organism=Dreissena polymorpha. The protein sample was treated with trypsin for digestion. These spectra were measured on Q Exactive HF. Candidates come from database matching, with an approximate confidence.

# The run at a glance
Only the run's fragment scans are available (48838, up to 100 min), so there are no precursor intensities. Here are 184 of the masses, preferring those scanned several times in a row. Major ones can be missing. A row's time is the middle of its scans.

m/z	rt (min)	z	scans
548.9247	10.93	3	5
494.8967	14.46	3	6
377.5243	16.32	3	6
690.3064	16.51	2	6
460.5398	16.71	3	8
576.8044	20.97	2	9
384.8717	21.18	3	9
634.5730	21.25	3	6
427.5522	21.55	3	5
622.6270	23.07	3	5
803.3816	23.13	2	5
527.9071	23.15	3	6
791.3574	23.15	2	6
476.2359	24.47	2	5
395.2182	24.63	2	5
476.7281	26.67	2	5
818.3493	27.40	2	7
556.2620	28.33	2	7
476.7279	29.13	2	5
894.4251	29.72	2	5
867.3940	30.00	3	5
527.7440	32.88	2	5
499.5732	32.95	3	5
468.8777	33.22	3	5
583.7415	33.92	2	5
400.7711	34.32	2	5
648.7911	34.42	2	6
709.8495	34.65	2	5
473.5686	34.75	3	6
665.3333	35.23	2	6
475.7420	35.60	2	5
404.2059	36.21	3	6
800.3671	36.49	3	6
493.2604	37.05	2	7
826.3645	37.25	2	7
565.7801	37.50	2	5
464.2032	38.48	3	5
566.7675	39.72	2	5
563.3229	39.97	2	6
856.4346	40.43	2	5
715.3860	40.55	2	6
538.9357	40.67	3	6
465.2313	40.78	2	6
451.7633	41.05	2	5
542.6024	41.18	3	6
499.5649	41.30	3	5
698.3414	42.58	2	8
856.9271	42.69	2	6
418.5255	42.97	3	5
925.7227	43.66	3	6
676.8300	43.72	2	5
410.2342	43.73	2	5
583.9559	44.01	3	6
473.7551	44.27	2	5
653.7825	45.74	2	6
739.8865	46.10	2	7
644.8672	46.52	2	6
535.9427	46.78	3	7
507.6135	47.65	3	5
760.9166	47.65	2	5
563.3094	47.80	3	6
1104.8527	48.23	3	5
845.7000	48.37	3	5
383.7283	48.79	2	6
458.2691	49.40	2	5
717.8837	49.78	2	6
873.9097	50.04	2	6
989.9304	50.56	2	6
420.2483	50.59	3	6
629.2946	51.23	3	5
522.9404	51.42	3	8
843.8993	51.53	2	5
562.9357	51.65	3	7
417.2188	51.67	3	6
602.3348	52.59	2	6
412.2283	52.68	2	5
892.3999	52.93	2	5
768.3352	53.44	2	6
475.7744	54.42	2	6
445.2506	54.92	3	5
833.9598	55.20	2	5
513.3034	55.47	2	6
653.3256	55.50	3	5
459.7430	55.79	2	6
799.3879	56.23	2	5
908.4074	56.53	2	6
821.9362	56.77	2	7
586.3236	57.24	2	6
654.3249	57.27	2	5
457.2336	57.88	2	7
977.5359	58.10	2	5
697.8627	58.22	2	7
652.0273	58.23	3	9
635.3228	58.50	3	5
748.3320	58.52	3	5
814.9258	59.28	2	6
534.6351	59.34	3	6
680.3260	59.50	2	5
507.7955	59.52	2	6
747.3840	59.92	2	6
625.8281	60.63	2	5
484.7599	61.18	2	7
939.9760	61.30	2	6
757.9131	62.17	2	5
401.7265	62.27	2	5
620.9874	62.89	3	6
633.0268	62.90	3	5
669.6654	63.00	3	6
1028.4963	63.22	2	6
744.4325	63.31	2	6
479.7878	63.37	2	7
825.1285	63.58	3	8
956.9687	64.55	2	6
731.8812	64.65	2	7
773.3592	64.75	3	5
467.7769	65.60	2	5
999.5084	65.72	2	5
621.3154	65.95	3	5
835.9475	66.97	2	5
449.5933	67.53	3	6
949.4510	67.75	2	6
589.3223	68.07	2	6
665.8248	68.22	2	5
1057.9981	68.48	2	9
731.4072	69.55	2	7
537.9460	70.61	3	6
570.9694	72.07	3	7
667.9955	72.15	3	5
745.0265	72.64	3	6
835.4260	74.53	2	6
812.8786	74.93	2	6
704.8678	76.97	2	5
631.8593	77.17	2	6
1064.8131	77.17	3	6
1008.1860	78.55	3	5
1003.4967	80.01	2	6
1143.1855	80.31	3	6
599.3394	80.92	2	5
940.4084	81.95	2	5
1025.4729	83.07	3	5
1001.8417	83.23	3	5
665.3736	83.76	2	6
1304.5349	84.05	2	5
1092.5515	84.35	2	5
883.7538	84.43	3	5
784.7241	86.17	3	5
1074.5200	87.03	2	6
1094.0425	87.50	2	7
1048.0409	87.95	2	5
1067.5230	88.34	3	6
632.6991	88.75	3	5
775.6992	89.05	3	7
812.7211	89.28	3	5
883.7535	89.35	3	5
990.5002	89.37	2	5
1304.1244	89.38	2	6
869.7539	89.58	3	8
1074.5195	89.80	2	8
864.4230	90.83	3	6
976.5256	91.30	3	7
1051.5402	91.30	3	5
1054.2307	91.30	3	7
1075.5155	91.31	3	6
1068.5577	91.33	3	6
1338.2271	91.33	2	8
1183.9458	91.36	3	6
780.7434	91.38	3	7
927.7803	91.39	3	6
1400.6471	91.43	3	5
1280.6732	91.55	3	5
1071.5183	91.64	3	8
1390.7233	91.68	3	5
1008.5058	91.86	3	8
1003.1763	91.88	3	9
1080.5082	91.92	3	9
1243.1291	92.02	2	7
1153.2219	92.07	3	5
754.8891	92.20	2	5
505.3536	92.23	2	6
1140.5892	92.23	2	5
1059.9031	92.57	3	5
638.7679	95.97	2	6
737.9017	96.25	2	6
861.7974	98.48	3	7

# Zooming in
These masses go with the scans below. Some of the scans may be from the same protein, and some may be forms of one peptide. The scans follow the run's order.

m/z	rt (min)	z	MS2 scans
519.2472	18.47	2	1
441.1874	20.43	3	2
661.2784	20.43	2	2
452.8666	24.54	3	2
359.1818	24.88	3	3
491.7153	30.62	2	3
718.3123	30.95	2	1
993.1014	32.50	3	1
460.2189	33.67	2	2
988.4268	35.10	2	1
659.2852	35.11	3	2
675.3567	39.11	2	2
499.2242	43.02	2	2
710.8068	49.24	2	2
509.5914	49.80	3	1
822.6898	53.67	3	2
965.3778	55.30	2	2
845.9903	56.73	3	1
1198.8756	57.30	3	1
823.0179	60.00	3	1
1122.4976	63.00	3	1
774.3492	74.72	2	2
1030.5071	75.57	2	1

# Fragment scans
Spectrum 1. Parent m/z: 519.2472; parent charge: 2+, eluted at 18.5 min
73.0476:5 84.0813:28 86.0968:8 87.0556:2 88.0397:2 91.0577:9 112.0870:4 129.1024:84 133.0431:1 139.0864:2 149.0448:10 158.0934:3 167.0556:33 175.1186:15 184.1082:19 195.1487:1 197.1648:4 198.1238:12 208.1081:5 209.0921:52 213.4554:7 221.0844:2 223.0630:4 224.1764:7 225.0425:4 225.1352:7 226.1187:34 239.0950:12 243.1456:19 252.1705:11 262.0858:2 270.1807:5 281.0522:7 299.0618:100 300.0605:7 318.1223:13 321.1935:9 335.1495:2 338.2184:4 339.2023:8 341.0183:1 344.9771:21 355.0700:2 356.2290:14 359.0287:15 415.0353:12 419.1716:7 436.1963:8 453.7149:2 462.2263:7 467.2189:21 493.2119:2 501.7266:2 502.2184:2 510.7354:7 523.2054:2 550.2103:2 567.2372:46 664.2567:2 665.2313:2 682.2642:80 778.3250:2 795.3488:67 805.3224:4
Leading candidate: NKIDMTC[Carbamidomethyl]R
Match confidence: 0.99
Not ruled out: none found
Source protein: Uncharacterized protein (DPMN_031324, A0A9D4RH80)
Peak annotations: 84.0813 -> immonium K-NH3 | 86.0968 -> immonium L/I | 87.0556 -> a1+ | 88.0397 -> immonium D | 112.0870 -> immonium R-NH3 | 133.0431 -> immonium C(cam) | 158.0934 -> y1-NH3+ | 175.1186 -> y1+ | 225.1352 -> b2-H2O+ | 226.1187 -> b2-NH3+ | 243.1456 -> b2+ | 262.0858 -> int TC[Carbamidomethyl] | 318.1223 -> y2-NH3+ | 335.1495 -> y2+ | 338.2184 -> b3-H2O+ | 339.2023 -> b3-NH3+ | 356.2290 -> b3+ | 419.1716 -> y3-NH3+ | 436.1963 -> y3+ | 453.7149 -> y7-NH3++ | 462.2263 -> y7++ | 510.7354 -> prec-NH3++ | 550.2103 -> y4-NH3+ | 567.2372 -> y4+ | 664.2567 -> y5-H2O+ | 665.2313 -> y5-NH3+ | 682.2642 -> y5+ | 778.3250 -> y6-NH3+ | 795.3488 -> y6+

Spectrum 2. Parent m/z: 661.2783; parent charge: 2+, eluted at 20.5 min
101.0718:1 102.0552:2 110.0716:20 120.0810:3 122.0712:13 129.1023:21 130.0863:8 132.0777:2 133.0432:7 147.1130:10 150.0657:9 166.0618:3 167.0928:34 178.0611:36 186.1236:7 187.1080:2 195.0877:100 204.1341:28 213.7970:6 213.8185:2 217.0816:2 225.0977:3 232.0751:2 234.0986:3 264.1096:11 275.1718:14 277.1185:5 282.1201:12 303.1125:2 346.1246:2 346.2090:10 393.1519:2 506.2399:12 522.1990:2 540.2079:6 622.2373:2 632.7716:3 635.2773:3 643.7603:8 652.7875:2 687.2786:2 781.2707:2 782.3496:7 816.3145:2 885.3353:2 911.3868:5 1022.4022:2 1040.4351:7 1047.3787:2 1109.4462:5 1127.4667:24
Leading candidate: GHSEEFEC[Carbamidomethyl]AAGK
Match confidence: 0.99
Not ruled out: none found
Source protein: Uncharacterized protein (DPMN_031324, A0A9D4RH80)
Peak annotations: 102.0552 -> immonium E | 110.0716 -> immonium H | 120.0810 -> immonium F | 129.1023 -> y1-H2O+ | 130.0863 -> y1-NH3+ | 133.0432 -> immonium C(cam) | 147.1130 -> y1+ | 167.0928 -> a2+ | 186.1236 -> y2-H2O+ | 187.1080 -> y2-NH3+ | 195.0877 -> b2+ | 204.1341 -> y2+ | 217.0816 -> int SE | 225.0977 -> int HS | 232.0751 -> int C[Carbamidomethyl]A | 264.1096 -> b3-H2O+ | 275.1718 -> y3+ | 277.1185 -> int EF | 282.1201 -> b3+ | 303.1125 -> int C[Carbamidomethyl]AA | 346.1246 -> int SEE | 346.2090 -> y4+ | 393.1519 -> b4-H2O+ | 506.2399 -> y5+ | 522.1990 -> b5-H2O+ | 540.2079 -> b5+ | 632.7716 -> y11++ | 635.2773 -> y6+ | 687.2786 -> b6+ | 782.3496 -> y7+ | 816.3145 -> b7+ | 911.3868 -> y8+ | 1040.4351 -> y9+ | 1047.3787 -> b9+ | 1109.4462 -> y10-H2O+ | 1127.4667 -> y10+

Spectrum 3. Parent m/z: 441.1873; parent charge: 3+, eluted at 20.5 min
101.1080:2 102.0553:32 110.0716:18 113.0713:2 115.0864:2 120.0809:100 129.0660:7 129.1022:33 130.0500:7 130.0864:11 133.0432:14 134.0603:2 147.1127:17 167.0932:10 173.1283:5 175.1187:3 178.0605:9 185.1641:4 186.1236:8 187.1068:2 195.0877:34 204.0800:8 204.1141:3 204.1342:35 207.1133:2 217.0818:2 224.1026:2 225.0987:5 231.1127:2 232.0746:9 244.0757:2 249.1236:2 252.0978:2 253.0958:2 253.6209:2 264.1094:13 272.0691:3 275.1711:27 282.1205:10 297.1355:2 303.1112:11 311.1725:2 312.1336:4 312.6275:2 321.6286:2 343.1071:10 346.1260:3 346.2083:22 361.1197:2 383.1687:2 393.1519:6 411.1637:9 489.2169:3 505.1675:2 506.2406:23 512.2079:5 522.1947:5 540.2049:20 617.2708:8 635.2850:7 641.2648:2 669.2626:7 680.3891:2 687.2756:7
Same neutral mass as scan 2, in a different charge state and at about the same time. Shared peaks include that scan's b5+, b6+, y1+, y2+, y3+, y4+, y5+ and y6+.
Leading candidate: GHSEEFEC[Carbamidomethyl]AAGK
Match confidence: 0.99
Not ruled out: none found
Source protein: Uncharacterized protein (DPMN_031324, A0A9D4RH80)
Peak annotations: 101.1080 -> immonium K | 102.0553 -> immonium E | 110.0716 -> immonium H | 120.0809 -> immonium F | 129.0660 -> int AG | 129.1022 -> y1-H2O+ | 130.0864 -> y1-NH3+ | 133.0432 -> immonium C(cam) | 147.1127 -> y1+ | 167.0932 -> a2+ | 186.1236 -> y2-H2O+ | 187.1068 -> y2-NH3+ | 195.0877 -> b2+ | 204.0800 -> int C[Carbamidomethyl]A-CO | 204.1342 -> y2+ | 217.0818 -> int SE | 225.0987 -> int HS | 232.0746 -> int C[Carbamidomethyl]A | 253.6209 -> y5++ | 264.1094 -> b3-H2O+ | 275.1711 -> y3+ | 282.1205 -> b3+ | 303.1112 -> int C[Carbamidomethyl]AA | 343.1071 -> int EC[Carbamidomethyl]A-H2O | 346.1260 -> int SEE | 346.2083 -> y4+ | 361.1197 -> int EC[Carbamidomethyl]A | 383.1687 -> y7-NH3++ | 393.1519 -> b4-H2O+ | 411.1637 -> b4+ | 489.2169 -> y5-NH3+ | 506.2406 -> y5+ | 512.2079 -> y9-NH3++ | 522.1947 -> b5-H2O+ | 540.2049 -> b5+ | 617.2708 -> y6-H2O+ | 635.2850 -> y6+ | 669.2626 -> b6-H2O+ | 687.2756 -> b6+

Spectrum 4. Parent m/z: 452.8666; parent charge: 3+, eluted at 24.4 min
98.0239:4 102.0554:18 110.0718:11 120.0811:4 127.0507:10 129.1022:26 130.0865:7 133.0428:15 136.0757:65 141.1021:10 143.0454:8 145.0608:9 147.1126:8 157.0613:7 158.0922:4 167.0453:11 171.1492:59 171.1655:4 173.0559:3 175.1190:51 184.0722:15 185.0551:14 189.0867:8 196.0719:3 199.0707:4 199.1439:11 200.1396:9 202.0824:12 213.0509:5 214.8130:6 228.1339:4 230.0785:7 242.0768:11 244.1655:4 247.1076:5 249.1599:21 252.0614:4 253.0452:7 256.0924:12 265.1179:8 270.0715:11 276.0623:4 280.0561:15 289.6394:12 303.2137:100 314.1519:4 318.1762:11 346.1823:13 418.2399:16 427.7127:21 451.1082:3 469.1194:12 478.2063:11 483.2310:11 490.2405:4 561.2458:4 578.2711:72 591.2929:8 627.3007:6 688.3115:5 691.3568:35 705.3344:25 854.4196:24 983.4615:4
Leading candidate: NDGSEYIC[Carbamidomethyl]DKR
Match confidence: 0.99
Not ruled out: none found
Source protein: Uncharacterized protein (DPMN_031324, A0A9D4RH80)
Peak annotations: 102.0554 -> immonium E | 127.0507 -> int GS-H2O | 133.0428 -> immonium C(cam) | 136.0757 -> immonium Y | 145.0608 -> int GS | 158.0922 -> y1-NH3+ | 173.0559 -> int DG | 175.1190 -> y1+ | 202.0824 -> a2+ | 213.0509 -> b2-NH3+ | 230.0785 -> b2+ | 270.0715 -> b3-NH3+ | 276.0623 -> int C[Carbamidomethyl]D | 289.6394 -> y4++ | 303.2137 -> y2+ | 346.1823 -> y5++ | 418.2399 -> y3+ | 427.7127 -> y6++ | 483.2310 -> y7-H2O++ | 561.2458 -> y4-NH3+ | 578.2711 -> y4+ | 691.3568 -> y5+ | 854.4196 -> y6+ | 983.4615 -> y7+

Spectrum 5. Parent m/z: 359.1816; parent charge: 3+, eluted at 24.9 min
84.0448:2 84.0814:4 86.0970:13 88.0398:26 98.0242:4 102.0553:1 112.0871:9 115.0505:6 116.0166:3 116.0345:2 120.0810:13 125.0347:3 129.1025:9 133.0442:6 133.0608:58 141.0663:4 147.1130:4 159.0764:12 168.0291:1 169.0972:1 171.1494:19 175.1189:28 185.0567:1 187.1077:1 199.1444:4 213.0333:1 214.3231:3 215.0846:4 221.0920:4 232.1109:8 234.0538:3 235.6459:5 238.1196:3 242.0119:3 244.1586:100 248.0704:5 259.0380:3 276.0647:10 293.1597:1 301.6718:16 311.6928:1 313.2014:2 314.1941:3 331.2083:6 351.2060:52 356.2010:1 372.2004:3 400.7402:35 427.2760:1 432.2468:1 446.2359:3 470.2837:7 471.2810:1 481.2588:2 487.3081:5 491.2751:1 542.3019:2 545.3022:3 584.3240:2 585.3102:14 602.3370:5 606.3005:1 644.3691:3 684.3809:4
Leading candidate: DC[Carbamidomethyl]VVDGVRR
Match confidence: 0.99
Not ruled out: none found
Source protein: Uncharacterized protein (DPMN_031324, A0A9D4RH80)
Peak annotations: 88.0398 -> a1+ | 112.0871 -> immonium R-NH3 | 133.0442 -> immonium C(cam) | 171.1494 -> int VV-CO | 175.1189 -> y1+ | 199.1444 -> int VV | 235.6459 -> y4-NH3++ | 244.1586 -> y4++ | 248.0704 -> a2+ | 276.0647 -> b2+ | 293.1597 -> y5-NH3++ | 301.6718 -> y5++ | 314.1941 -> y2-NH3+ | 351.2060 -> y6++ | 400.7402 -> y7++ | 470.2837 -> y4-NH3+ | 487.3081 -> y4+ | 584.3240 -> y5-H2O+ | 585.3102 -> y5-NH3+ | 602.3370 -> y5+ | 684.3809 -> y6-NH3+

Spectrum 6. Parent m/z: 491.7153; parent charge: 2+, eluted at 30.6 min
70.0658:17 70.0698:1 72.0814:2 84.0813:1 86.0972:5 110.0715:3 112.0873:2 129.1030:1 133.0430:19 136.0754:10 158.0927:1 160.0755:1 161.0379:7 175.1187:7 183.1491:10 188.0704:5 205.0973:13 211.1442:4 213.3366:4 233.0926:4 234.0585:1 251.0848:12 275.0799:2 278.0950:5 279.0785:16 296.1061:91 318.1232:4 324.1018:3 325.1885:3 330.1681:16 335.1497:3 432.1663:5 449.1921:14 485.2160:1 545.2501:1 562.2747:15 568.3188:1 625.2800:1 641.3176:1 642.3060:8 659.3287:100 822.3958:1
Leading candidate: C[Carbamidomethyl]YPLNC[Carbamidomethyl]R
Match confidence: 0.99
Not ruled out: none found
Source protein: Uncharacterized protein (DPMN_031324, A0A9D4RH80)
Peak annotations: 70.0658 -> immonium P | 86.0972 -> immonium L/I | 112.0873 -> immonium R-NH3 | 133.0430 -> a1+ | 136.0754 -> immonium Y | 158.0927 -> y1-NH3+ | 175.1187 -> y1+ | 183.1491 -> int PL-CO | 211.1442 -> int PL | 275.0799 -> int NC[Carbamidomethyl] | 296.1061 -> a2+ | 318.1232 -> y2-NH3+ | 324.1018 -> b2+ | 325.1885 -> int PLN | 330.1681 -> y5++ | 335.1497 -> y2+ | 432.1663 -> y3-NH3+ | 449.1921 -> y3+ | 485.2160 -> int PLNC[Carbamidomethyl] | 545.2501 -> y4-NH3+ | 562.2747 -> y4+ | 642.3060 -> y5-NH3+ | 659.3287 -> y5+ | 822.3958 -> y6+

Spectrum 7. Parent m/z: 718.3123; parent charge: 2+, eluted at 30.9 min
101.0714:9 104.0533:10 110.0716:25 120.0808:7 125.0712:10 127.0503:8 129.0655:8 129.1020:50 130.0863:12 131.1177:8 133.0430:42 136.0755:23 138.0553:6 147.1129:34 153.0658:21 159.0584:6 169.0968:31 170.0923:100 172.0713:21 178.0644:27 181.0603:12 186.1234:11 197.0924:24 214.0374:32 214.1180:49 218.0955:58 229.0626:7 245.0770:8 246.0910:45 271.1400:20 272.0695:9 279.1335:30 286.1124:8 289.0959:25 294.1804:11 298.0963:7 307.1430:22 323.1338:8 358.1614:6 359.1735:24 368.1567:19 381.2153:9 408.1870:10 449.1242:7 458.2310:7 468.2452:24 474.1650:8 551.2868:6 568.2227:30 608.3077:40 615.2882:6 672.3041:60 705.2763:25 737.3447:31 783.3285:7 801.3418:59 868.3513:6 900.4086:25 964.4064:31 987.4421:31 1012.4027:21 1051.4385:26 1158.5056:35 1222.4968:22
Leading candidate: VNGNSYEGM[Oxidation]SSFK
Match confidence: 0.99
Not ruled out: none found
Source protein: Uncharacterized protein (DPMN_031324, A0A9D4RH80)
Peak annotations: 104.0533 -> immonium M | 120.0808 -> immonium F | 129.1020 -> y1-H2O+ | 130.0863 -> y1-NH3+ | 136.0755 -> immonium Y | 147.1129 -> y1+ | 186.1234 -> a2+ | 197.0924 -> b2-NH3+ | 214.1180 -> b2+ | 271.1400 -> b3+ | 286.1124 -> int NGN | 294.1804 -> y2+ | 368.1567 -> b4-NH3+ | 381.2153 -> y3+ | 468.2452 -> y4+ | 608.3077 -> y6-CH4SO+ | 615.2882 -> y5+ | 672.3041 -> y6+ | 737.3447 -> y7-CH4SO+ | 783.3285 -> y7-H2O+ | 801.3418 -> y7+ | 900.4086 -> y8-CH4SO+ | 964.4064 -> y8+ | 987.4421 -> y9-CH4SO+ | 1051.4385 -> y9+ | 1158.5056 -> y11-CH4SO+ | 1222.4968 -> y11+

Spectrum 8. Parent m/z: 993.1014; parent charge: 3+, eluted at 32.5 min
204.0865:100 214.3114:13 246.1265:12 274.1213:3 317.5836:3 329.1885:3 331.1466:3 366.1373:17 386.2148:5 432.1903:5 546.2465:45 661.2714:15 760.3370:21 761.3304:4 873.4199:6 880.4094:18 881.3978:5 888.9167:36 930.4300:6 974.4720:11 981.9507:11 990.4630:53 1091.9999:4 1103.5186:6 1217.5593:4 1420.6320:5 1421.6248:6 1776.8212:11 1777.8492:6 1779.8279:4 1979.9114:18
Leading candidate: C[Carbamidomethyl]LGTKNETIVDC[Carbamidomethyl]GPGR plus an N-glycan near 1200 Da; its composition is open
Match confidence: 0.90
Not ruled out: none found
Source protein: Uncharacterized protein (DPMN_031324, A0A9D4RH80)
Peak annotations: 204.0865 -> oxonium HexNAc | 246.1265 -> a2+ | 274.1213 -> b2+ | 329.1885 -> y3+ | 331.1466 -> b3+ | 366.1373 -> oxonium HexHexNAc | 386.2148 -> y4+ | 432.1903 -> b4+ | 546.2465 -> y5+ | 661.2714 -> y6+ | 760.3370 -> y7+ | 873.4199 -> y8+ | 888.9167 -> Y0++ | 974.4720 -> y9+ | 990.4630 -> Y1++ | 1091.9999 -> Y2++ | 1103.5186 -> y10+ | 1217.5593 -> y11+ | 1776.8212 -> Y0+ | 1979.9114 -> Y1+

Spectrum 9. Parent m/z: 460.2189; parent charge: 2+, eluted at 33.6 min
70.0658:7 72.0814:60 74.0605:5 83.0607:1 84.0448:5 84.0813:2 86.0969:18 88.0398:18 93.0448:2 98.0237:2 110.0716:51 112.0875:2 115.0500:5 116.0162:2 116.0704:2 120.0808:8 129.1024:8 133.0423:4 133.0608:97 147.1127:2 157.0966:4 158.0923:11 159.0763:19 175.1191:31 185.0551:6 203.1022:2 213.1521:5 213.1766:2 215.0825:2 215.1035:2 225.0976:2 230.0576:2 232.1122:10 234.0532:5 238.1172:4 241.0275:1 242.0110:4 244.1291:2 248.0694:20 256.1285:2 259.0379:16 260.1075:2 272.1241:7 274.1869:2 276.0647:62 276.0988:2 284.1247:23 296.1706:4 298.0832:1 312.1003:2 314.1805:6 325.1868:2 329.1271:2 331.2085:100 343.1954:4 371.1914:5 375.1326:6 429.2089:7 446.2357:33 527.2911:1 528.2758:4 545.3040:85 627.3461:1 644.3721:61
Compared with scan 5, this peptide measures about 156.10 Da lighter. The peaks in common include scan 5's b2+ and y1+. Moved by the same mass: that scan's y4+ to 331.2085 (y3+ here), y5+ to 446.2357 (y4+ here).
Leading candidate: DC[Carbamidomethyl]VVDGVR
Match confidence: 0.99
Not ruled out: none found
Source protein: Uncharacterized protein (DPMN_031324, A0A9D4RH80)
Peak annotations: 72.0814 -> immonium V | 88.0398 -> a1+ | 112.0875 -> immonium R-NH3 | 129.1024 -> int GV-CO | 133.0423 -> immonium C(cam) | 157.0966 -> int GV | 158.0923 -> y1-NH3+ | 175.1191 -> y1+ | 215.1035 -> int VD | 232.1122 -> int C[Carbamidomethyl]V-CO | 248.0694 -> a2+ | 260.1075 -> int C[Carbamidomethyl]V | 272.1241 -> int VDG | 274.1869 -> y2+ | 276.0647 -> b2+ | 314.1805 -> y3-NH3+ | 331.2085 -> y3+ | 371.1914 -> int VVDG | 375.1326 -> b3+ | 429.2089 -> y4-NH3+ | 446.2357 -> y4+ | 527.2911 -> y5-H2O+ | 528.2758 -> y5-NH3+ | 545.3040 -> y5+ | 627.3461 -> y6-NH3+ | 644.3721 -> y6+

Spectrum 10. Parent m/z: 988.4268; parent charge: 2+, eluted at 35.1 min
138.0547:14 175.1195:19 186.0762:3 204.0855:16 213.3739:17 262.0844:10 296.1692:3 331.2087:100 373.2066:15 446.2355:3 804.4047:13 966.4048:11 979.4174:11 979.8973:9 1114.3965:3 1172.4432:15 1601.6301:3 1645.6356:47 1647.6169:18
Relative to scan 9, this peptide measures about 1056.42 Da heavier. Shared peaks include scan 9's y1+, y3+ and y4+.
Leading candidate: TC[Carbamidomethyl]YTNTC[Carbamidomethyl]RDC[Carbamidomethyl]VVDGVR
Match confidence: 0.90
Not ruled out: none found
Source protein: Uncharacterized protein (DPMN_031324, A0A9D4RH80)
Peak annotations: 175.1195 -> y1+ | 262.0844 -> b2+ | 331.2087 -> y3+ | 446.2355 -> y4+ | 804.4047 -> y7+ | 979.4174 -> prec-H2O++ | 979.8973 -> prec-NH3++ | 1172.4432 -> b9+ | 1645.6356 -> b13+

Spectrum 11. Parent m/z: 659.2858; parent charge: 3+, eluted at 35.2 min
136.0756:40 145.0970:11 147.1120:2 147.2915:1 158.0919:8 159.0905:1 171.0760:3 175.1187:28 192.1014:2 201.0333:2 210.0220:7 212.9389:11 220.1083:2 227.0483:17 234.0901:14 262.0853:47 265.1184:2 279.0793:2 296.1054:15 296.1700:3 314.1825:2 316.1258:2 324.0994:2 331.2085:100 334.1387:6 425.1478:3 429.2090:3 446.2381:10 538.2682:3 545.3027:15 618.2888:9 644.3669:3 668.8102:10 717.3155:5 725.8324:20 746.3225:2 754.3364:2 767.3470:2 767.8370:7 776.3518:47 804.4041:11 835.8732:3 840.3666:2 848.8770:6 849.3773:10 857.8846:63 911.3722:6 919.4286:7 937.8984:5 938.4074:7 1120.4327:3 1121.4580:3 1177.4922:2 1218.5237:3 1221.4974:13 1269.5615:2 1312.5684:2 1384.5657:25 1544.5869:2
Same neutral mass as scan 10, at another charge and at about the same time. Recurring here: scan 10's b2+, y1+, y3+, y4+ and y7+.
Leading candidate: TC[Carbamidomethyl]YTNTC[Carbamidomethyl]RDC[Carbamidomethyl]VVDGVR
Match confidence: 0.99
Not ruled out: none found
Source protein: Uncharacterized protein (DPMN_031324, A0A9D4RH80)
Peak annotations: 136.0756 -> immonium Y | 158.0919 -> y1-NH3+ | 175.1187 -> y1+ | 234.0901 -> a2+ | 262.0853 -> b2+ | 265.1184 -> int YT | 296.1054 -> int C[Carbamidomethyl]Y-CO | 314.1825 -> y3-NH3+ | 324.0994 -> int C[Carbamidomethyl]Y | 331.2085 -> y3+ | 425.1478 -> b3+ | 429.2090 -> y4-NH3+ | 446.2381 -> y4+ | 538.2682 -> y9++ | 545.3027 -> y5+ | 618.2888 -> y10++ | 644.3669 -> y6+ | 668.8102 -> y11++ | 717.3155 -> y12-NH3++ | 725.8324 -> y12++ | 767.3470 -> y13-H2O++ | 767.8370 -> y13-NH3++ | 776.3518 -> y13++ | 804.4041 -> y7+ | 848.8770 -> y14-H2O++ | 849.3773 -> y14-NH3++ | 857.8846 -> y14++ | 919.4286 -> y8+ | 937.8984 -> y15++ | 938.4074 -> y15++ 13C | 1218.5237 -> y10-NH3+

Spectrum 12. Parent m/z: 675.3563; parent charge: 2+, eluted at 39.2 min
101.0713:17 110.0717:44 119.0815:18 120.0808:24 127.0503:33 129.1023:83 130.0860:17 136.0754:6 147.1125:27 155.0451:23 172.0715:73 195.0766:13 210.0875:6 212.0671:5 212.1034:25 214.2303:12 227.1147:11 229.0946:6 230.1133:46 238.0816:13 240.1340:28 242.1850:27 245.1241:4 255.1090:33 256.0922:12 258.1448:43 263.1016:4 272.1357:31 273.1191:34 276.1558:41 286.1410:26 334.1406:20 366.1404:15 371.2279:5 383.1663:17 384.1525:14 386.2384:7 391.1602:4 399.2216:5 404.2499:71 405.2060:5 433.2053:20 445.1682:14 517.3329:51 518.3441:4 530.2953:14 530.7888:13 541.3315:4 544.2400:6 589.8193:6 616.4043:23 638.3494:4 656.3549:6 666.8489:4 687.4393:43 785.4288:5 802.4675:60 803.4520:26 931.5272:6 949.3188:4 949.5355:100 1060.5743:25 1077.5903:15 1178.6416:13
Leading candidate: GNTQFDAVIKEK
Match confidence: 0.99
Not ruled out: none found
Source protein: Uncharacterized protein (DPMN_031324, A0A9D4RH80)
Peak annotations: 101.0713 -> immonium Q | 120.0808 -> immonium F | 129.1023 -> y1-H2O+ | 130.0860 -> y1-NH3+ | 147.1125 -> y1+ | 155.0451 -> b2-NH3+ | 172.0715 -> b2+ | 212.1034 -> int TQ-H2O | 230.1133 -> int TQ | 242.1850 -> int IK | 245.1241 -> a3+ | 255.1090 -> b3-H2O+ | 256.0922 -> b3-NH3+ | 258.1448 -> y2-H2O+ | 263.1016 -> int FD | 273.1191 -> b3+ | 276.1558 -> y2+ | 286.1410 -> int DAV | 334.1406 -> int FDA | 371.2279 -> int IKE | 383.1663 -> b4-H2O+ | 384.1525 -> b4-NH3+ | 386.2384 -> y3-H2O+ | 391.1602 -> int QFD | 399.2216 -> int DAVI | 404.2499 -> y3+ | 433.2053 -> int FDAV | 517.3329 -> y4+ | 530.2953 -> y9-H2O++ | 530.7888 -> y9-NH3++ | 589.8193 -> y10++ | 616.4043 -> y5+ | 666.8489 -> prec-NH3++ | 687.4393 -> y6+ | 802.4675 -> y7+ | 931.5272 -> y8-H2O+ | 949.5355 -> y8+ | 1060.5743 -> y9-NH3+ | 1077.5903 -> y9+ | 1178.6416 -> y10+

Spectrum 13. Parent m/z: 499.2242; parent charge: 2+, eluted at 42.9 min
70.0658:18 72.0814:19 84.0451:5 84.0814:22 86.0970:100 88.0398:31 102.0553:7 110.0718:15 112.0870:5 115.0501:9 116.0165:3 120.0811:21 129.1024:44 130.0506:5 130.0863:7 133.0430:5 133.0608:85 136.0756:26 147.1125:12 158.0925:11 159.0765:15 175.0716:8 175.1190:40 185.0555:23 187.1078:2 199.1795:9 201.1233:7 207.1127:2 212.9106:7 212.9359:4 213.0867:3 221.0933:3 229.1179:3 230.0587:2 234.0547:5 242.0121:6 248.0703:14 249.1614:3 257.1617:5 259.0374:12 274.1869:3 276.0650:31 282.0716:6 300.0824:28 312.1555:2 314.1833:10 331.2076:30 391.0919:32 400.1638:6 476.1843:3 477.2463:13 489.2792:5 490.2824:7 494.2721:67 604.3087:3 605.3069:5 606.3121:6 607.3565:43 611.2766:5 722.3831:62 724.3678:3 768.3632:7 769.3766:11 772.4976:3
Leading candidate: DC[Carbamidomethyl]DIYGVR
Match confidence: 0.99
Not ruled out: none found
Source protein: Uncharacterized protein (DPMN_031324, A0A9D4RH80)
Peak annotations: 72.0814 -> immonium V | 86.0970 -> immonium L/I | 88.0398 -> a1+ | 112.0870 -> immonium R-NH3 | 133.0430 -> immonium C(cam) | 136.0756 -> immonium Y | 158.0925 -> y1-NH3+ | 175.1190 -> y1+ | 201.1233 -> int DI-CO | 221.0933 -> int YG | 229.1179 -> int DI | 248.0703 -> a2+ | 257.1617 -> y2-NH3+ | 274.1869 -> y2+ | 276.0650 -> b2+ | 314.1833 -> y3-NH3+ | 331.2076 -> y3+ | 391.0919 -> b3+ | 477.2463 -> y4-NH3+ | 494.2721 -> y4+ | 607.3565 -> y5+ | 722.3831 -> y6+

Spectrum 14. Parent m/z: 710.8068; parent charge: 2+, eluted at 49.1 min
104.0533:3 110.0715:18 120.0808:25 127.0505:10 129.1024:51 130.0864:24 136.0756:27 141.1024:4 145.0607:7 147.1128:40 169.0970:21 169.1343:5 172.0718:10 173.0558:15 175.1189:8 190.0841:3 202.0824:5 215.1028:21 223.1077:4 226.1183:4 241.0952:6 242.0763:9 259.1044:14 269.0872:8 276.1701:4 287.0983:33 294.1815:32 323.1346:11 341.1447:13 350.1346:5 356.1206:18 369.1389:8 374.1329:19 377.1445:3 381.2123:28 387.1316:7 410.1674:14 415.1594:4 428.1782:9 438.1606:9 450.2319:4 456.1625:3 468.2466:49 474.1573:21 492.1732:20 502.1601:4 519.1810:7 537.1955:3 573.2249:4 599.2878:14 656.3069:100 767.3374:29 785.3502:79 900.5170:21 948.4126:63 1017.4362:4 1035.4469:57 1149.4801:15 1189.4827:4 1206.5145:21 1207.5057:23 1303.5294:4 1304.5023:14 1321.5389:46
Compared with scan 7, this peptide measures about 15.01 Da lighter. Recurring here: scan 7's y1+, y2+, y3+ and y4+.
Leading candidate: VN[Deamidated]GNSYEGMSSFK
Match confidence: 0.99
Not ruled out: none found
Source protein: Uncharacterized protein (DPMN_031324, A0A9D4RH80)
Peak annotations: 104.0533 -> immonium M | 120.0808 -> immonium F | 129.1024 -> y1-H2O+ | 130.0864 -> y1-NH3+ | 136.0756 -> immonium Y | 145.0607 -> int N[Deamidated]G-CO | 147.1128 -> y1+ | 172.0718 -> int GN | 173.0558 -> int N[Deamidated]G | 202.0824 -> int NS | 215.1028 -> b2+ | 241.0952 -> int GNS-H2O | 259.1044 -> int GNS | 276.1701 -> y2-H2O+ | 287.0983 -> int N[Deamidated]GN | 294.1815 -> y2+ | 350.1346 -> int YEG | 369.1389 -> b4-NH3+ | 374.1329 -> int N[Deamidated]GNS | 381.2123 -> y3+ | 450.2319 -> y4-H2O+ | 468.2466 -> y4+ | 599.2878 -> y5+ | 656.3069 -> y6+ | 767.3374 -> y7-H2O+ | 785.3502 -> y7+ | 948.4126 -> y8+ | 1017.4362 -> y9-H2O+ | 1035.4469 -> y9+ | 1149.4801 -> y10+ | 1189.4827 -> y11-NH3+ | 1206.5145 -> y11+ | 1303.5294 -> y12-H2O+ | 1304.5023 -> y12-NH3+ | 1321.5389 -> y12+

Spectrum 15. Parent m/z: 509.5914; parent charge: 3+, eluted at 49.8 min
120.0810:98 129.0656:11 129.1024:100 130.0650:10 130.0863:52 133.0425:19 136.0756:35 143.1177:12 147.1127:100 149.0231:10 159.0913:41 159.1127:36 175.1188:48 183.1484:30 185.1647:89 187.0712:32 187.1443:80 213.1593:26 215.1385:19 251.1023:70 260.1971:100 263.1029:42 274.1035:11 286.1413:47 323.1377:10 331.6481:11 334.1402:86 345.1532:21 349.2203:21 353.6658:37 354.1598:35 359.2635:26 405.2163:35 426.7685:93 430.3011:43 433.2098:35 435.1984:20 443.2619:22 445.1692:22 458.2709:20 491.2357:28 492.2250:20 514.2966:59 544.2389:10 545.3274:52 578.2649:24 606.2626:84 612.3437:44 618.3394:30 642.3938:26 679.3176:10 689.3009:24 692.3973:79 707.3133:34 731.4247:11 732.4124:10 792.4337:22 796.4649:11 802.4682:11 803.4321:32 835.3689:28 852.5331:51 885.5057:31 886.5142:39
Leading candidate: DYRGNTQFDAVIK
Match confidence: 0.99
Not ruled out: none found
Source protein: Uncharacterized protein (DPMN_031324, A0A9D4RH80)
Peak annotations: 120.0810 -> immonium F | 129.1024 -> y1-H2O+ | 130.0863 -> y1-NH3+ | 136.0756 -> immonium Y | 147.1127 -> y1+ | 251.1023 -> a2+ | 260.1971 -> y2+ | 286.1413 -> int DAV | 334.1402 -> int FDA | 345.1532 -> b6-H2O++ | 354.1598 -> b6++ | 359.2635 -> y3+ | 430.3011 -> y4+ | 433.2098 -> int FDAV | 435.1984 -> b3+ | 491.2357 -> int YRGN | 492.2250 -> b4+ | 545.3274 -> y5+ | 578.2649 -> a5+ | 606.2626 -> b5+ | 679.3176 -> a6+ | 689.3009 -> b6-H2O+ | 692.3973 -> y6+ | 707.3133 -> b6+ | 803.4321 -> y7-NH3+ | 835.3689 -> b7+

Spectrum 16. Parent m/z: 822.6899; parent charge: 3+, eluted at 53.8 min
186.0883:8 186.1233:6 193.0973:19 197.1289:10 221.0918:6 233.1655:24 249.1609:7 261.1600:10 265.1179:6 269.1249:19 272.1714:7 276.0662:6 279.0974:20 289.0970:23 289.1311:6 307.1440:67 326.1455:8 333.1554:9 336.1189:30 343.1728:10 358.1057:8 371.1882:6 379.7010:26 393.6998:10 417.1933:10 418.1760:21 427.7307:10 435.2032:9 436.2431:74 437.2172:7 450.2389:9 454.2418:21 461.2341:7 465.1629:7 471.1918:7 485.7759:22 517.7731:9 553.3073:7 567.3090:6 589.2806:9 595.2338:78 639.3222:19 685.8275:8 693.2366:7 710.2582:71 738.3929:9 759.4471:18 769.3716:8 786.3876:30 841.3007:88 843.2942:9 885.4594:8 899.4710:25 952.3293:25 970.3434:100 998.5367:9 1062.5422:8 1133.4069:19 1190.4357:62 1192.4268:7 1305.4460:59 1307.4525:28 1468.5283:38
Leading candidate: VPGNGKGQFLYDGYEMDC[Carbamidomethyl]QC[Carbamidomethyl]K
Match confidence: 0.99
Not ruled out: none found
Source protein: Uncharacterized protein (DPMN_031324, A0A9D4RH80)
Peak annotations: 186.0883 -> int GQ | 186.1233 -> int GK | 193.0973 -> int GY-CO | 197.1289 -> b2+ | 221.0918 -> int GY | 233.1655 -> int FL-CO | 261.1600 -> int FL | 269.1249 -> int PGN | 276.0662 -> int DC[Carbamidomethyl] | 279.0974 -> int YD | 289.0970 -> int C[Carbamidomethyl]Q | 289.1311 -> y2-H2O+ | 307.1440 -> y2+ | 326.1455 -> int PGNG | 333.1554 -> int GQF | 336.1189 -> int YDG | 417.1933 -> y3-H2O+ | 418.1760 -> y3-NH3+ | 435.2032 -> y3+ | 454.2418 -> int PGNGK | 465.1629 -> int DGYE | 553.3073 -> b6+ | 595.2338 -> y4+ | 693.2366 -> y5-NH3+ | 710.2582 -> y5+ | 738.3929 -> b8+ | 841.3007 -> y6+ | 885.4594 -> b9+ | 952.3293 -> y7-H2O+ | 970.3434 -> y7+ | 998.5367 -> b10+ | 1133.4069 -> y8+ | 1190.4357 -> y9+ | 1305.4460 -> y10+ | 1468.5283 -> y11+

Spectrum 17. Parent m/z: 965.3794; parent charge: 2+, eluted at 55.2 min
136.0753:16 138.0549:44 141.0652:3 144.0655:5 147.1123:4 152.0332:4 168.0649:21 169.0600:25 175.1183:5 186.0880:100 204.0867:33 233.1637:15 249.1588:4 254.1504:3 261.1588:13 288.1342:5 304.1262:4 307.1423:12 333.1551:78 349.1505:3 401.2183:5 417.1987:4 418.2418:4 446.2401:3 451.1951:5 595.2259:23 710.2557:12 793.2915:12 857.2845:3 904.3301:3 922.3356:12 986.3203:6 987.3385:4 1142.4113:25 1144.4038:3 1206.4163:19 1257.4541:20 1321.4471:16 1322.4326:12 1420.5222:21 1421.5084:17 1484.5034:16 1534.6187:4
Against scan 16, the neutral mass is about 536.30 Da lighter. Shared peaks include that scan's y2+, y4+ and y5+.
Leading candidate: GQFLYDGYEM[Oxidation]DC[Carbamidomethyl]QC[Carbamidomethyl]K
Match confidence: 0.99
Not ruled out: none found
Source protein: Uncharacterized protein (DPMN_031324, A0A9D4RH80)
Peak annotations: 136.0753 -> immonium Y | 147.1123 -> y1+ | 169.0600 -> b2-NH3+ | 186.0880 -> b2+ | 233.1637 -> int FL-CO | 261.1588 -> int FL | 307.1423 -> y2+ | 333.1551 -> b3+ | 418.2418 -> a4+ | 446.2401 -> b4+ | 595.2259 -> y4+ | 710.2557 -> y5+ | 793.2915 -> y6-CH4SO+ | 857.2845 -> y6+ | 922.3356 -> y7-CH4SO+ | 986.3203 -> y7+ | 1142.4113 -> y9-CH4SO+ | 1206.4163 -> y9+ | 1321.4471 -> y10+ | 1484.5034 -> y11+

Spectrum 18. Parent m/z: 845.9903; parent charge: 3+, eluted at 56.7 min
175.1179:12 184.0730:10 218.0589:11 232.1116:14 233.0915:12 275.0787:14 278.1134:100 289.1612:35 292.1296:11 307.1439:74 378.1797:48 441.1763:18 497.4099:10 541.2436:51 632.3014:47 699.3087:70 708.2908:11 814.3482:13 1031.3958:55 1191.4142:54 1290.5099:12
Leading candidate: YNYQGVDMNC[Carbamidomethyl]VC[Carbamidomethyl]GC[Carbamidomethyl]DGTYAC[Carbamidomethyl]K with an M+1 precursor
Match confidence: 0.98
Not ruled out: none found
Source protein: Uncharacterized protein (DPMN_031324, A0A9D4RH80)
Peak annotations: 218.0589 -> int C[Carbamidomethyl]G | 275.0787 -> int NC[Carbamidomethyl] | 278.1134 -> b2+ | 292.1296 -> int YQ | 307.1439 -> y2+ | 378.1797 -> y3+ | 441.1763 -> b3+ | 541.2436 -> y4+ | 699.3087 -> y6+ | 708.2908 -> b6-NH3+ | 814.3482 -> y7+ | 1031.3958 -> y9+ | 1191.4142 -> y10+ | 1290.5099 -> y11+

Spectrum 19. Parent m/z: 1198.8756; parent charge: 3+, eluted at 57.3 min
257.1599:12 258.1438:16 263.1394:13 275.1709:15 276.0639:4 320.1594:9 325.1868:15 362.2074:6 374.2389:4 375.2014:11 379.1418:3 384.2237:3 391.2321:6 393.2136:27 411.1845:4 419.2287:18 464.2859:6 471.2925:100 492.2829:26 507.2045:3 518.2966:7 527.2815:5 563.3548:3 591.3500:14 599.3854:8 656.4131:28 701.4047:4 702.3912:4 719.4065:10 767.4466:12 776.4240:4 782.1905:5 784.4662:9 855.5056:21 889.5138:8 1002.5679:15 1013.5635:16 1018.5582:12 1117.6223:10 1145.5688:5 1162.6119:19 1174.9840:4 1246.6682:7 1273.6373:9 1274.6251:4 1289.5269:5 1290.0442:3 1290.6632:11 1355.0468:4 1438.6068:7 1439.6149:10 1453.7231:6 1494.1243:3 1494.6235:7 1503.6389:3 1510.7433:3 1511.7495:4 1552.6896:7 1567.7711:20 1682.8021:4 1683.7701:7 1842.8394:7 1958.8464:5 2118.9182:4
Leading candidate: TKYVVQGLEVEC[Carbamidomethyl]AC[Carbamidomethyl]DC[Carbamidomethyl]DGGYQC[Carbamidomethyl]FAQGKPVQK
Match confidence: 0.99
Not ruled out: none found
Source protein: Uncharacterized protein (DPMN_031324, A0A9D4RH80)
Peak annotations: 257.1599 -> y2-H2O+ | 258.1438 -> y2-NH3+ | 263.1394 -> int YV | 275.1709 -> y2+ | 276.0639 -> int C[Carbamidomethyl]D | 325.1868 -> int PVQ | 362.2074 -> int YVV | 374.2389 -> y3+ | 375.2014 -> b3-H2O+ | 379.1418 -> int C[Carbamidomethyl]FA | 384.2237 -> y7-NH3++ | 391.2321 -> int KYV | 393.2136 -> b3+ | 464.2859 -> a4+ | 471.2925 -> y4+ | 492.2829 -> b4+ | 507.2045 -> int QC[Carbamidomethyl]FA | 563.3548 -> a5+ | 591.3500 -> b5+ | 599.3854 -> y5+ | 656.4131 -> y6+ | 701.4047 -> b6-H2O+ | 702.3912 -> b6-NH3+ | 719.4065 -> b6+ | 767.4466 -> y7-NH3+ | 776.4240 -> b7+ | 784.4662 -> y7+ | 855.5056 -> y8+ | 889.5138 -> b8+ | 1002.5679 -> y9+ | 1018.5582 -> b9+ | 1117.6223 -> b10+ | 1145.5688 -> y10-NH3+ | 1162.6119 -> y10+ | 1174.9840 -> y20++ | 1246.6682 -> b11+ | 1273.6373 -> y11-NH3+ | 1290.6632 -> y11+ | 1438.6068 -> y25++ | 1453.7231 -> y12+ | 1494.1243 -> y26-NH3++ | 1494.6235 -> y26-NH3++ 13C | 1510.7433 -> y13+ | 1511.7495 -> y13+ 13C | 1567.7711 -> y14+ | 1682.8021 -> y15+ | 1842.8394 -> y16+

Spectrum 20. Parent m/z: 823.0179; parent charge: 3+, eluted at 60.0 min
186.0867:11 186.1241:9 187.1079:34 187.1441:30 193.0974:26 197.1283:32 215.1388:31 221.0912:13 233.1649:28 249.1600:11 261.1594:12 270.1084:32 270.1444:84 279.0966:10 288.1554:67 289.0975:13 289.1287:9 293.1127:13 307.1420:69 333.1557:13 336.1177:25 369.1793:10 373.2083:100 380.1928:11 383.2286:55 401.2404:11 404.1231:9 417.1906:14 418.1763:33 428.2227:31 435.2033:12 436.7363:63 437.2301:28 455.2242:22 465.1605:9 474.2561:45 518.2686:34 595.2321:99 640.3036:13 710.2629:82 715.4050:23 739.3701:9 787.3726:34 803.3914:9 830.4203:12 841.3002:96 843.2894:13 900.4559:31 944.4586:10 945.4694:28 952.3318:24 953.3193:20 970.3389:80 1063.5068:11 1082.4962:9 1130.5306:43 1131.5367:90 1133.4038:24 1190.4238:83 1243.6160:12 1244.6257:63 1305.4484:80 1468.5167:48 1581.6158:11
Against scan 16, the neutral mass is about 0.98 Da heavier. The peaks in common include scan 16's y4+, y5+, y6+, y7+, y8+, y9+, y10+ and y11+. Moved by the same mass: that scan's b8+ to 739.3701.
Leading candidate: VPGN[Deamidated]GKGQFLYDGYEMDC[Carbamidomethyl]QC[Carbamidomethyl]K
Match confidence: 0.55
Not ruled out: something unlisted (0.45)
Source protein: Uncharacterized protein (DPMN_031324, A0A9D4RH80), if the peptide is right
Peak annotations: 197.1283 -> b2+ | 270.1084 -> int PGN[Deamidated] | 307.1420 -> y2+ | 333.1557 -> int GQF | 336.1177 -> int YDG | 369.1793 -> b4+ | 404.1231 -> int DC[Carbamidomethyl]Q | 417.1906 -> y3-H2O+ | 418.1763 -> y3-NH3+ | 435.2033 -> y3+ | 455.2242 -> int PGN[Deamidated]GK | 465.1605 -> int DGYE | 595.2321 -> y4+ | 710.2629 -> y5+ | 739.3701 -> b8+ | 841.3002 -> y6+ | 952.3318 -> y7-H2O+ | 953.3193 -> y7-NH3+ | 970.3389 -> y7+ | 1133.4038 -> y8+ | 1190.4238 -> y9+ | 1305.4484 -> y10+ | 1468.5167 -> y11+ | 1581.6158 -> y12+

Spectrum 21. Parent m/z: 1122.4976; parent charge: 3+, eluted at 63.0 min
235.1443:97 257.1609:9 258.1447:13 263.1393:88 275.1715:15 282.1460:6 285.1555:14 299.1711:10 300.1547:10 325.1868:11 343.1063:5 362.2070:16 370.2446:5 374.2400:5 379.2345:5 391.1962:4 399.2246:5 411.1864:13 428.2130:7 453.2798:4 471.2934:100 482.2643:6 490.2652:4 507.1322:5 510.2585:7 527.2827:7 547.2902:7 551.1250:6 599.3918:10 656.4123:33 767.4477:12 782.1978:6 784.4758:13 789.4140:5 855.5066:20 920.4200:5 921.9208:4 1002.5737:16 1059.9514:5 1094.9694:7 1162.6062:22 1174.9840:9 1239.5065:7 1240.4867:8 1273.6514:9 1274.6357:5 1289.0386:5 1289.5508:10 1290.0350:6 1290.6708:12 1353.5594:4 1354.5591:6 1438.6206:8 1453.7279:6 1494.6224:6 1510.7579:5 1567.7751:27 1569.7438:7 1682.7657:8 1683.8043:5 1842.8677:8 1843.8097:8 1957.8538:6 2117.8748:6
Relative to scan 19, the neutral mass is about 229.13 Da lighter. Shared peaks include scan 19's y9+, y10+, y11+, y12+, y13+, y14+, y20++ and y25++. Moved by the same mass: scan 19's b5+ to 362.2070 (b3+ here), b6+ to 490.2652 (b4+ here), b7+ to 547.2902 (b5+ here), b9+ to 789.4140 (b7+ here).
Leading candidate: YVVQGLEVEC[Carbamidomethyl]AC[Carbamidomethyl]DC[Carbamidomethyl]DGGYQC[Carbamidomethyl]FAQGKPVQK
Match confidence: 0.99
Not ruled out: none found
Source protein: Uncharacterized protein (DPMN_031324, A0A9D4RH80)
Peak annotations: 235.1443 -> a2+ | 257.1609 -> y2-H2O+ | 258.1447 -> y2-NH3+ | 263.1393 -> b2+ | 275.1715 -> y2+ | 282.1460 -> int GLE-H2O | 285.1555 -> int VQG | 299.1711 -> int QGL | 300.1547 -> int GLE | 325.1868 -> int PVQ | 362.2070 -> b3+ | 374.2400 -> y3+ | 399.2246 -> int GLEV | 428.2130 -> int QGLE | 453.2798 -> y4-H2O+ | 471.2934 -> y4+ | 490.2652 -> b4+ | 507.1322 -> int C[Carbamidomethyl]AC[Carbamidomethyl]D | 547.2902 -> b5+ | 551.1250 -> int C[Carbamidomethyl]DC[Carbamidomethyl]D | 599.3918 -> y5+ | 656.4123 -> y6+ | 767.4477 -> y7-NH3+ | 784.4758 -> y7+ | 789.4140 -> b7+ | 855.5066 -> y8+ | 921.9208 -> y16++ | 1002.5737 -> y9+ | 1094.9694 -> y19++ | 1162.6062 -> y10+ | 1174.9840 -> y20++ | 1239.5065 -> y21++ | 1273.6514 -> y11-NH3+ | 1289.0386 -> y22++ | 1289.5508 -> y22++ 13C | 1290.6708 -> y11+ | 1353.5594 -> y23++ | 1438.6206 -> y25++ | 1453.7279 -> y12+ | 1510.7579 -> y13+ | 1567.7751 -> y14+ | 1957.8538 -> y17+ | 2117.8748 -> y18+

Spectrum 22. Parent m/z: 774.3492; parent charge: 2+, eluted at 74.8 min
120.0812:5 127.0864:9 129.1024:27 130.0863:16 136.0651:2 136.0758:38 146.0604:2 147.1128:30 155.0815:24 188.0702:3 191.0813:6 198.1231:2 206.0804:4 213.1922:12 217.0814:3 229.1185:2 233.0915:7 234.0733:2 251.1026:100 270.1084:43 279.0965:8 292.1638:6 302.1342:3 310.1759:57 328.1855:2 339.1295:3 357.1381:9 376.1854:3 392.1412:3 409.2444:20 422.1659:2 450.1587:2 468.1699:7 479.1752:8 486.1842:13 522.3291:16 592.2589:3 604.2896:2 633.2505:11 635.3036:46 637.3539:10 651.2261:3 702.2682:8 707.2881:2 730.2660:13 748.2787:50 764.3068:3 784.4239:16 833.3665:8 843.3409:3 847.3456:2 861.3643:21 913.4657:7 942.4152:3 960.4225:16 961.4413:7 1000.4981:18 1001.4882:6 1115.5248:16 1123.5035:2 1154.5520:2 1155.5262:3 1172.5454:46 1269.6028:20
Leading candidate: DYPGDSEFDIVYK
Match confidence: 0.99
Not ruled out: none found
Source protein: Uncharacterized protein (DPMN_031324, A0A9D4RH80)
Peak annotations: 120.0812 -> immonium F | 127.0864 -> int PG-CO | 129.1024 -> y1-H2O+ | 130.0863 -> y1-NH3+ | 136.0758 -> immonium Y | 147.1128 -> y1+ | 155.0815 -> int PG | 217.0814 -> int SE | 229.1185 -> int DI | 251.1026 -> a2+ | 270.1084 -> int PGD | 279.0965 -> b2+ | 292.1638 -> y2-H2O+ | 310.1759 -> y2+ | 328.1855 -> int DIV | 357.1381 -> int PGDS | 376.1854 -> int FDI | 409.2444 -> y3+ | 479.1752 -> int DSEF | 486.1842 -> int PGDSE | 522.3291 -> y4+ | 633.2505 -> int PGDSEF | 635.3036 -> y11++ | 637.3539 -> y5+ | 784.4239 -> y6+ | 913.4657 -> y7+ | 1000.4981 -> y8+ | 1115.5248 -> y9+ | 1155.5262 -> y10-NH3+ | 1172.5454 -> y10+ | 1269.6028 -> y11+

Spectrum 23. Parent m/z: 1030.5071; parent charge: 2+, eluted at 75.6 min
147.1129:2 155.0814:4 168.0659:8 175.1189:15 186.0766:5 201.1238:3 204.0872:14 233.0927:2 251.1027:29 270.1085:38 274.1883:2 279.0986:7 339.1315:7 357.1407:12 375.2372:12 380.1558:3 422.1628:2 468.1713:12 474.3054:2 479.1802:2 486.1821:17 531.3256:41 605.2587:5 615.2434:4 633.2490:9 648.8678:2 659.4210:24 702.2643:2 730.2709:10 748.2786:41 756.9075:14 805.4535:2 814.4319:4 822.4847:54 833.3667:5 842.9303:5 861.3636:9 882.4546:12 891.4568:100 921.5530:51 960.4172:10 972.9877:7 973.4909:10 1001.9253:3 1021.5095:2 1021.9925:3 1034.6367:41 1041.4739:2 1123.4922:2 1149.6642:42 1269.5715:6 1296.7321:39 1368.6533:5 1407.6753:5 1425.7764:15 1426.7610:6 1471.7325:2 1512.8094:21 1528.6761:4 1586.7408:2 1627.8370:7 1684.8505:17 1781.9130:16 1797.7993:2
Relative to scan 22, this peptide measures about 512.32 Da heavier. Shared peaks include that scan's b2+. Moved by the same mass: scan 22's y1+ to 659.4210 (y6+ here), y2+ to 822.4847 (y7+ here), y3+ to 921.5530 (y8+ here), y4+ to 1034.6367 (y9+ here), y5+ to 1149.6642 (y10+ here).
Leading candidate: DYPGDSEFDIVYKGVTVR
Match confidence: 0.99
Not ruled out: none found
Source protein: Uncharacterized protein (DPMN_031324, A0A9D4RH80)
Peak annotations: 155.0814 -> int PG | 175.1189 -> y1+ | 201.1238 -> int VT | 251.1027 -> a2+ | 270.1085 -> int PGD | 274.1883 -> y2+ | 279.0986 -> b2+ | 357.1407 -> int PGDS | 375.2372 -> y3+ | 474.3054 -> y4+ | 479.1802 -> int DSEF | 486.1821 -> int PGDSE | 531.3256 -> y5+ | 633.2490 -> int PGDSEF | 648.8678 -> y11++ | 659.4210 -> y6+ | 756.9075 -> y13++ | 805.4535 -> y7-NH3+ | 822.4847 -> y7+ | 842.9303 -> y15++ | 882.4546 -> y16-H2O++ | 891.4568 -> y16++ | 921.5530 -> y8+ | 972.9877 -> y17++ | 973.4909 -> y17++ 13C | 1021.5095 -> prec-H2O++ | 1021.9925 -> prec-NH3++ | 1034.6367 -> y9+ | 1149.6642 -> y10+ | 1296.7321 -> y11+ | 1425.7764 -> y12+ | 1512.8094 -> y13+ | 1627.8370 -> y14+ | 1684.8505 -> y15+ | 1781.9130 -> y16+

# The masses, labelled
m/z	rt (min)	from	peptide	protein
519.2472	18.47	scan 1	NKIDMTC[Carbamidomethyl]R	Uncharacterized protein (A0A9D4RH80)
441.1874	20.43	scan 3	GHSEEFEC[Carbamidomethyl]AAGK	Uncharacterized protein (A0A9D4RH80)
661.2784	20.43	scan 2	GHSEEFEC[Carbamidomethyl]AAGK	Uncharacterized protein (A0A9D4RH80)
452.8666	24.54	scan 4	NDGSEYIC[Carbamidomethyl]DKR	Uncharacterized protein (A0A9D4RH80)
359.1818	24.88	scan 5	DC[Carbamidomethyl]VVDGVRR	Uncharacterized protein (A0A9D4RH80)
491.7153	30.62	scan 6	C[Carbamidomethyl]YPLNC[Carbamidomethyl]R	Uncharacterized protein (A0A9D4RH80)
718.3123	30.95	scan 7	VNGNSYEGM[Oxidation]SSFK	Uncharacterized protein (A0A9D4RH80)
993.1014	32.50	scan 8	C[Carbamidomethyl]LGTKNETIVDC[Carbamidomethyl]GPGR plus an N-glycan near 1200 Da; its composition is open	Uncharacterized protein (A0A9D4RH80)
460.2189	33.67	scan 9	DC[Carbamidomethyl]VVDGVR	Uncharacterized protein (A0A9D4RH80)
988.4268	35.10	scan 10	TC[Carbamidomethyl]YTNTC[Carbamidomethyl]RDC[Carbamidomethyl]VVDGVR	Uncharacterized protein (A0A9D4RH80)
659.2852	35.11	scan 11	TC[Carbamidomethyl]YTNTC[Carbamidomethyl]RDC[Carbamidomethyl]VVDGVR	Uncharacterized protein (A0A9D4RH80)
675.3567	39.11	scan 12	GNTQFDAVIKEK	Uncharacterized protein (A0A9D4RH80)
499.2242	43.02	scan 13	DC[Carbamidomethyl]DIYGVR	Uncharacterized protein (A0A9D4RH80)
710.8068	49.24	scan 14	VN[Deamidated]GNSYEGMSSFK	Uncharacterized protein (A0A9D4RH80)
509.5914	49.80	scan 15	DYRGNTQFDAVIK	Uncharacterized protein (A0A9D4RH80)
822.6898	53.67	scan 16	VPGNGKGQFLYDGYEMDC[Carbamidomethyl]QC[Carbamidomethyl]K	Uncharacterized protein (A0A9D4RH80)
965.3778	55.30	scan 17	GQFLYDGYEM[Oxidation]DC[Carbamidomethyl]QC[Carbamidomethyl]K	Uncharacterized protein (A0A9D4RH80)
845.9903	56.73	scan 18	YNYQGVDMNC[Carbamidomethyl]VC[Carbamidomethyl]GC[Carbamidomethyl]DGTYAC[Carbamidomethyl]K with an M+1 precursor	Uncharacterized protein (A0A9D4RH80)
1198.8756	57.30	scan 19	TKYVVQGLEVEC[Carbamidomethyl]AC[Carbamidomethyl]DC[Carbamidomethyl]DGGYQC[Carbamidomethyl]FAQGKPVQK	Uncharacterized protein (A0A9D4RH80)
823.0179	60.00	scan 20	VPGN[Deamidated]GKGQFLYDGYEMDC[Carbamidomethyl]QC[Carbamidomethyl]K (uncertain)	Uncharacterized protein (A0A9D4RH80), if the peptide is right
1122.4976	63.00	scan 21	YVVQGLEVEC[Carbamidomethyl]AC[Carbamidomethyl]DC[Carbamidomethyl]DGGYQC[Carbamidomethyl]FAQGKPVQK	Uncharacterized protein (A0A9D4RH80)
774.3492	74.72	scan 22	DYPGDSEFDIVYK	Uncharacterized protein (A0A9D4RH80)
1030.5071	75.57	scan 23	DYPGDSEFDIVYKGVTVR	Uncharacterized protein (A0A9D4RH80)

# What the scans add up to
- Scans 1, 2, 3, 4, 5, 6, 7, 8, 9, 10, 11, 12, 13, 14, 15, 16, 17, 18, 19, 21, 22 and 23: 19 peptides of Uncharacterized protein (DPMN_031324, A0A9D4RH80). These scans cover residues 795-801, 816-846, 852-868, 880-887, 926-943, 956-967, 981-1014, 1038-1066, 1073-1088, 1103-1117 and 1135-1145 of its 3067 residues. Scan 20 may belong here too.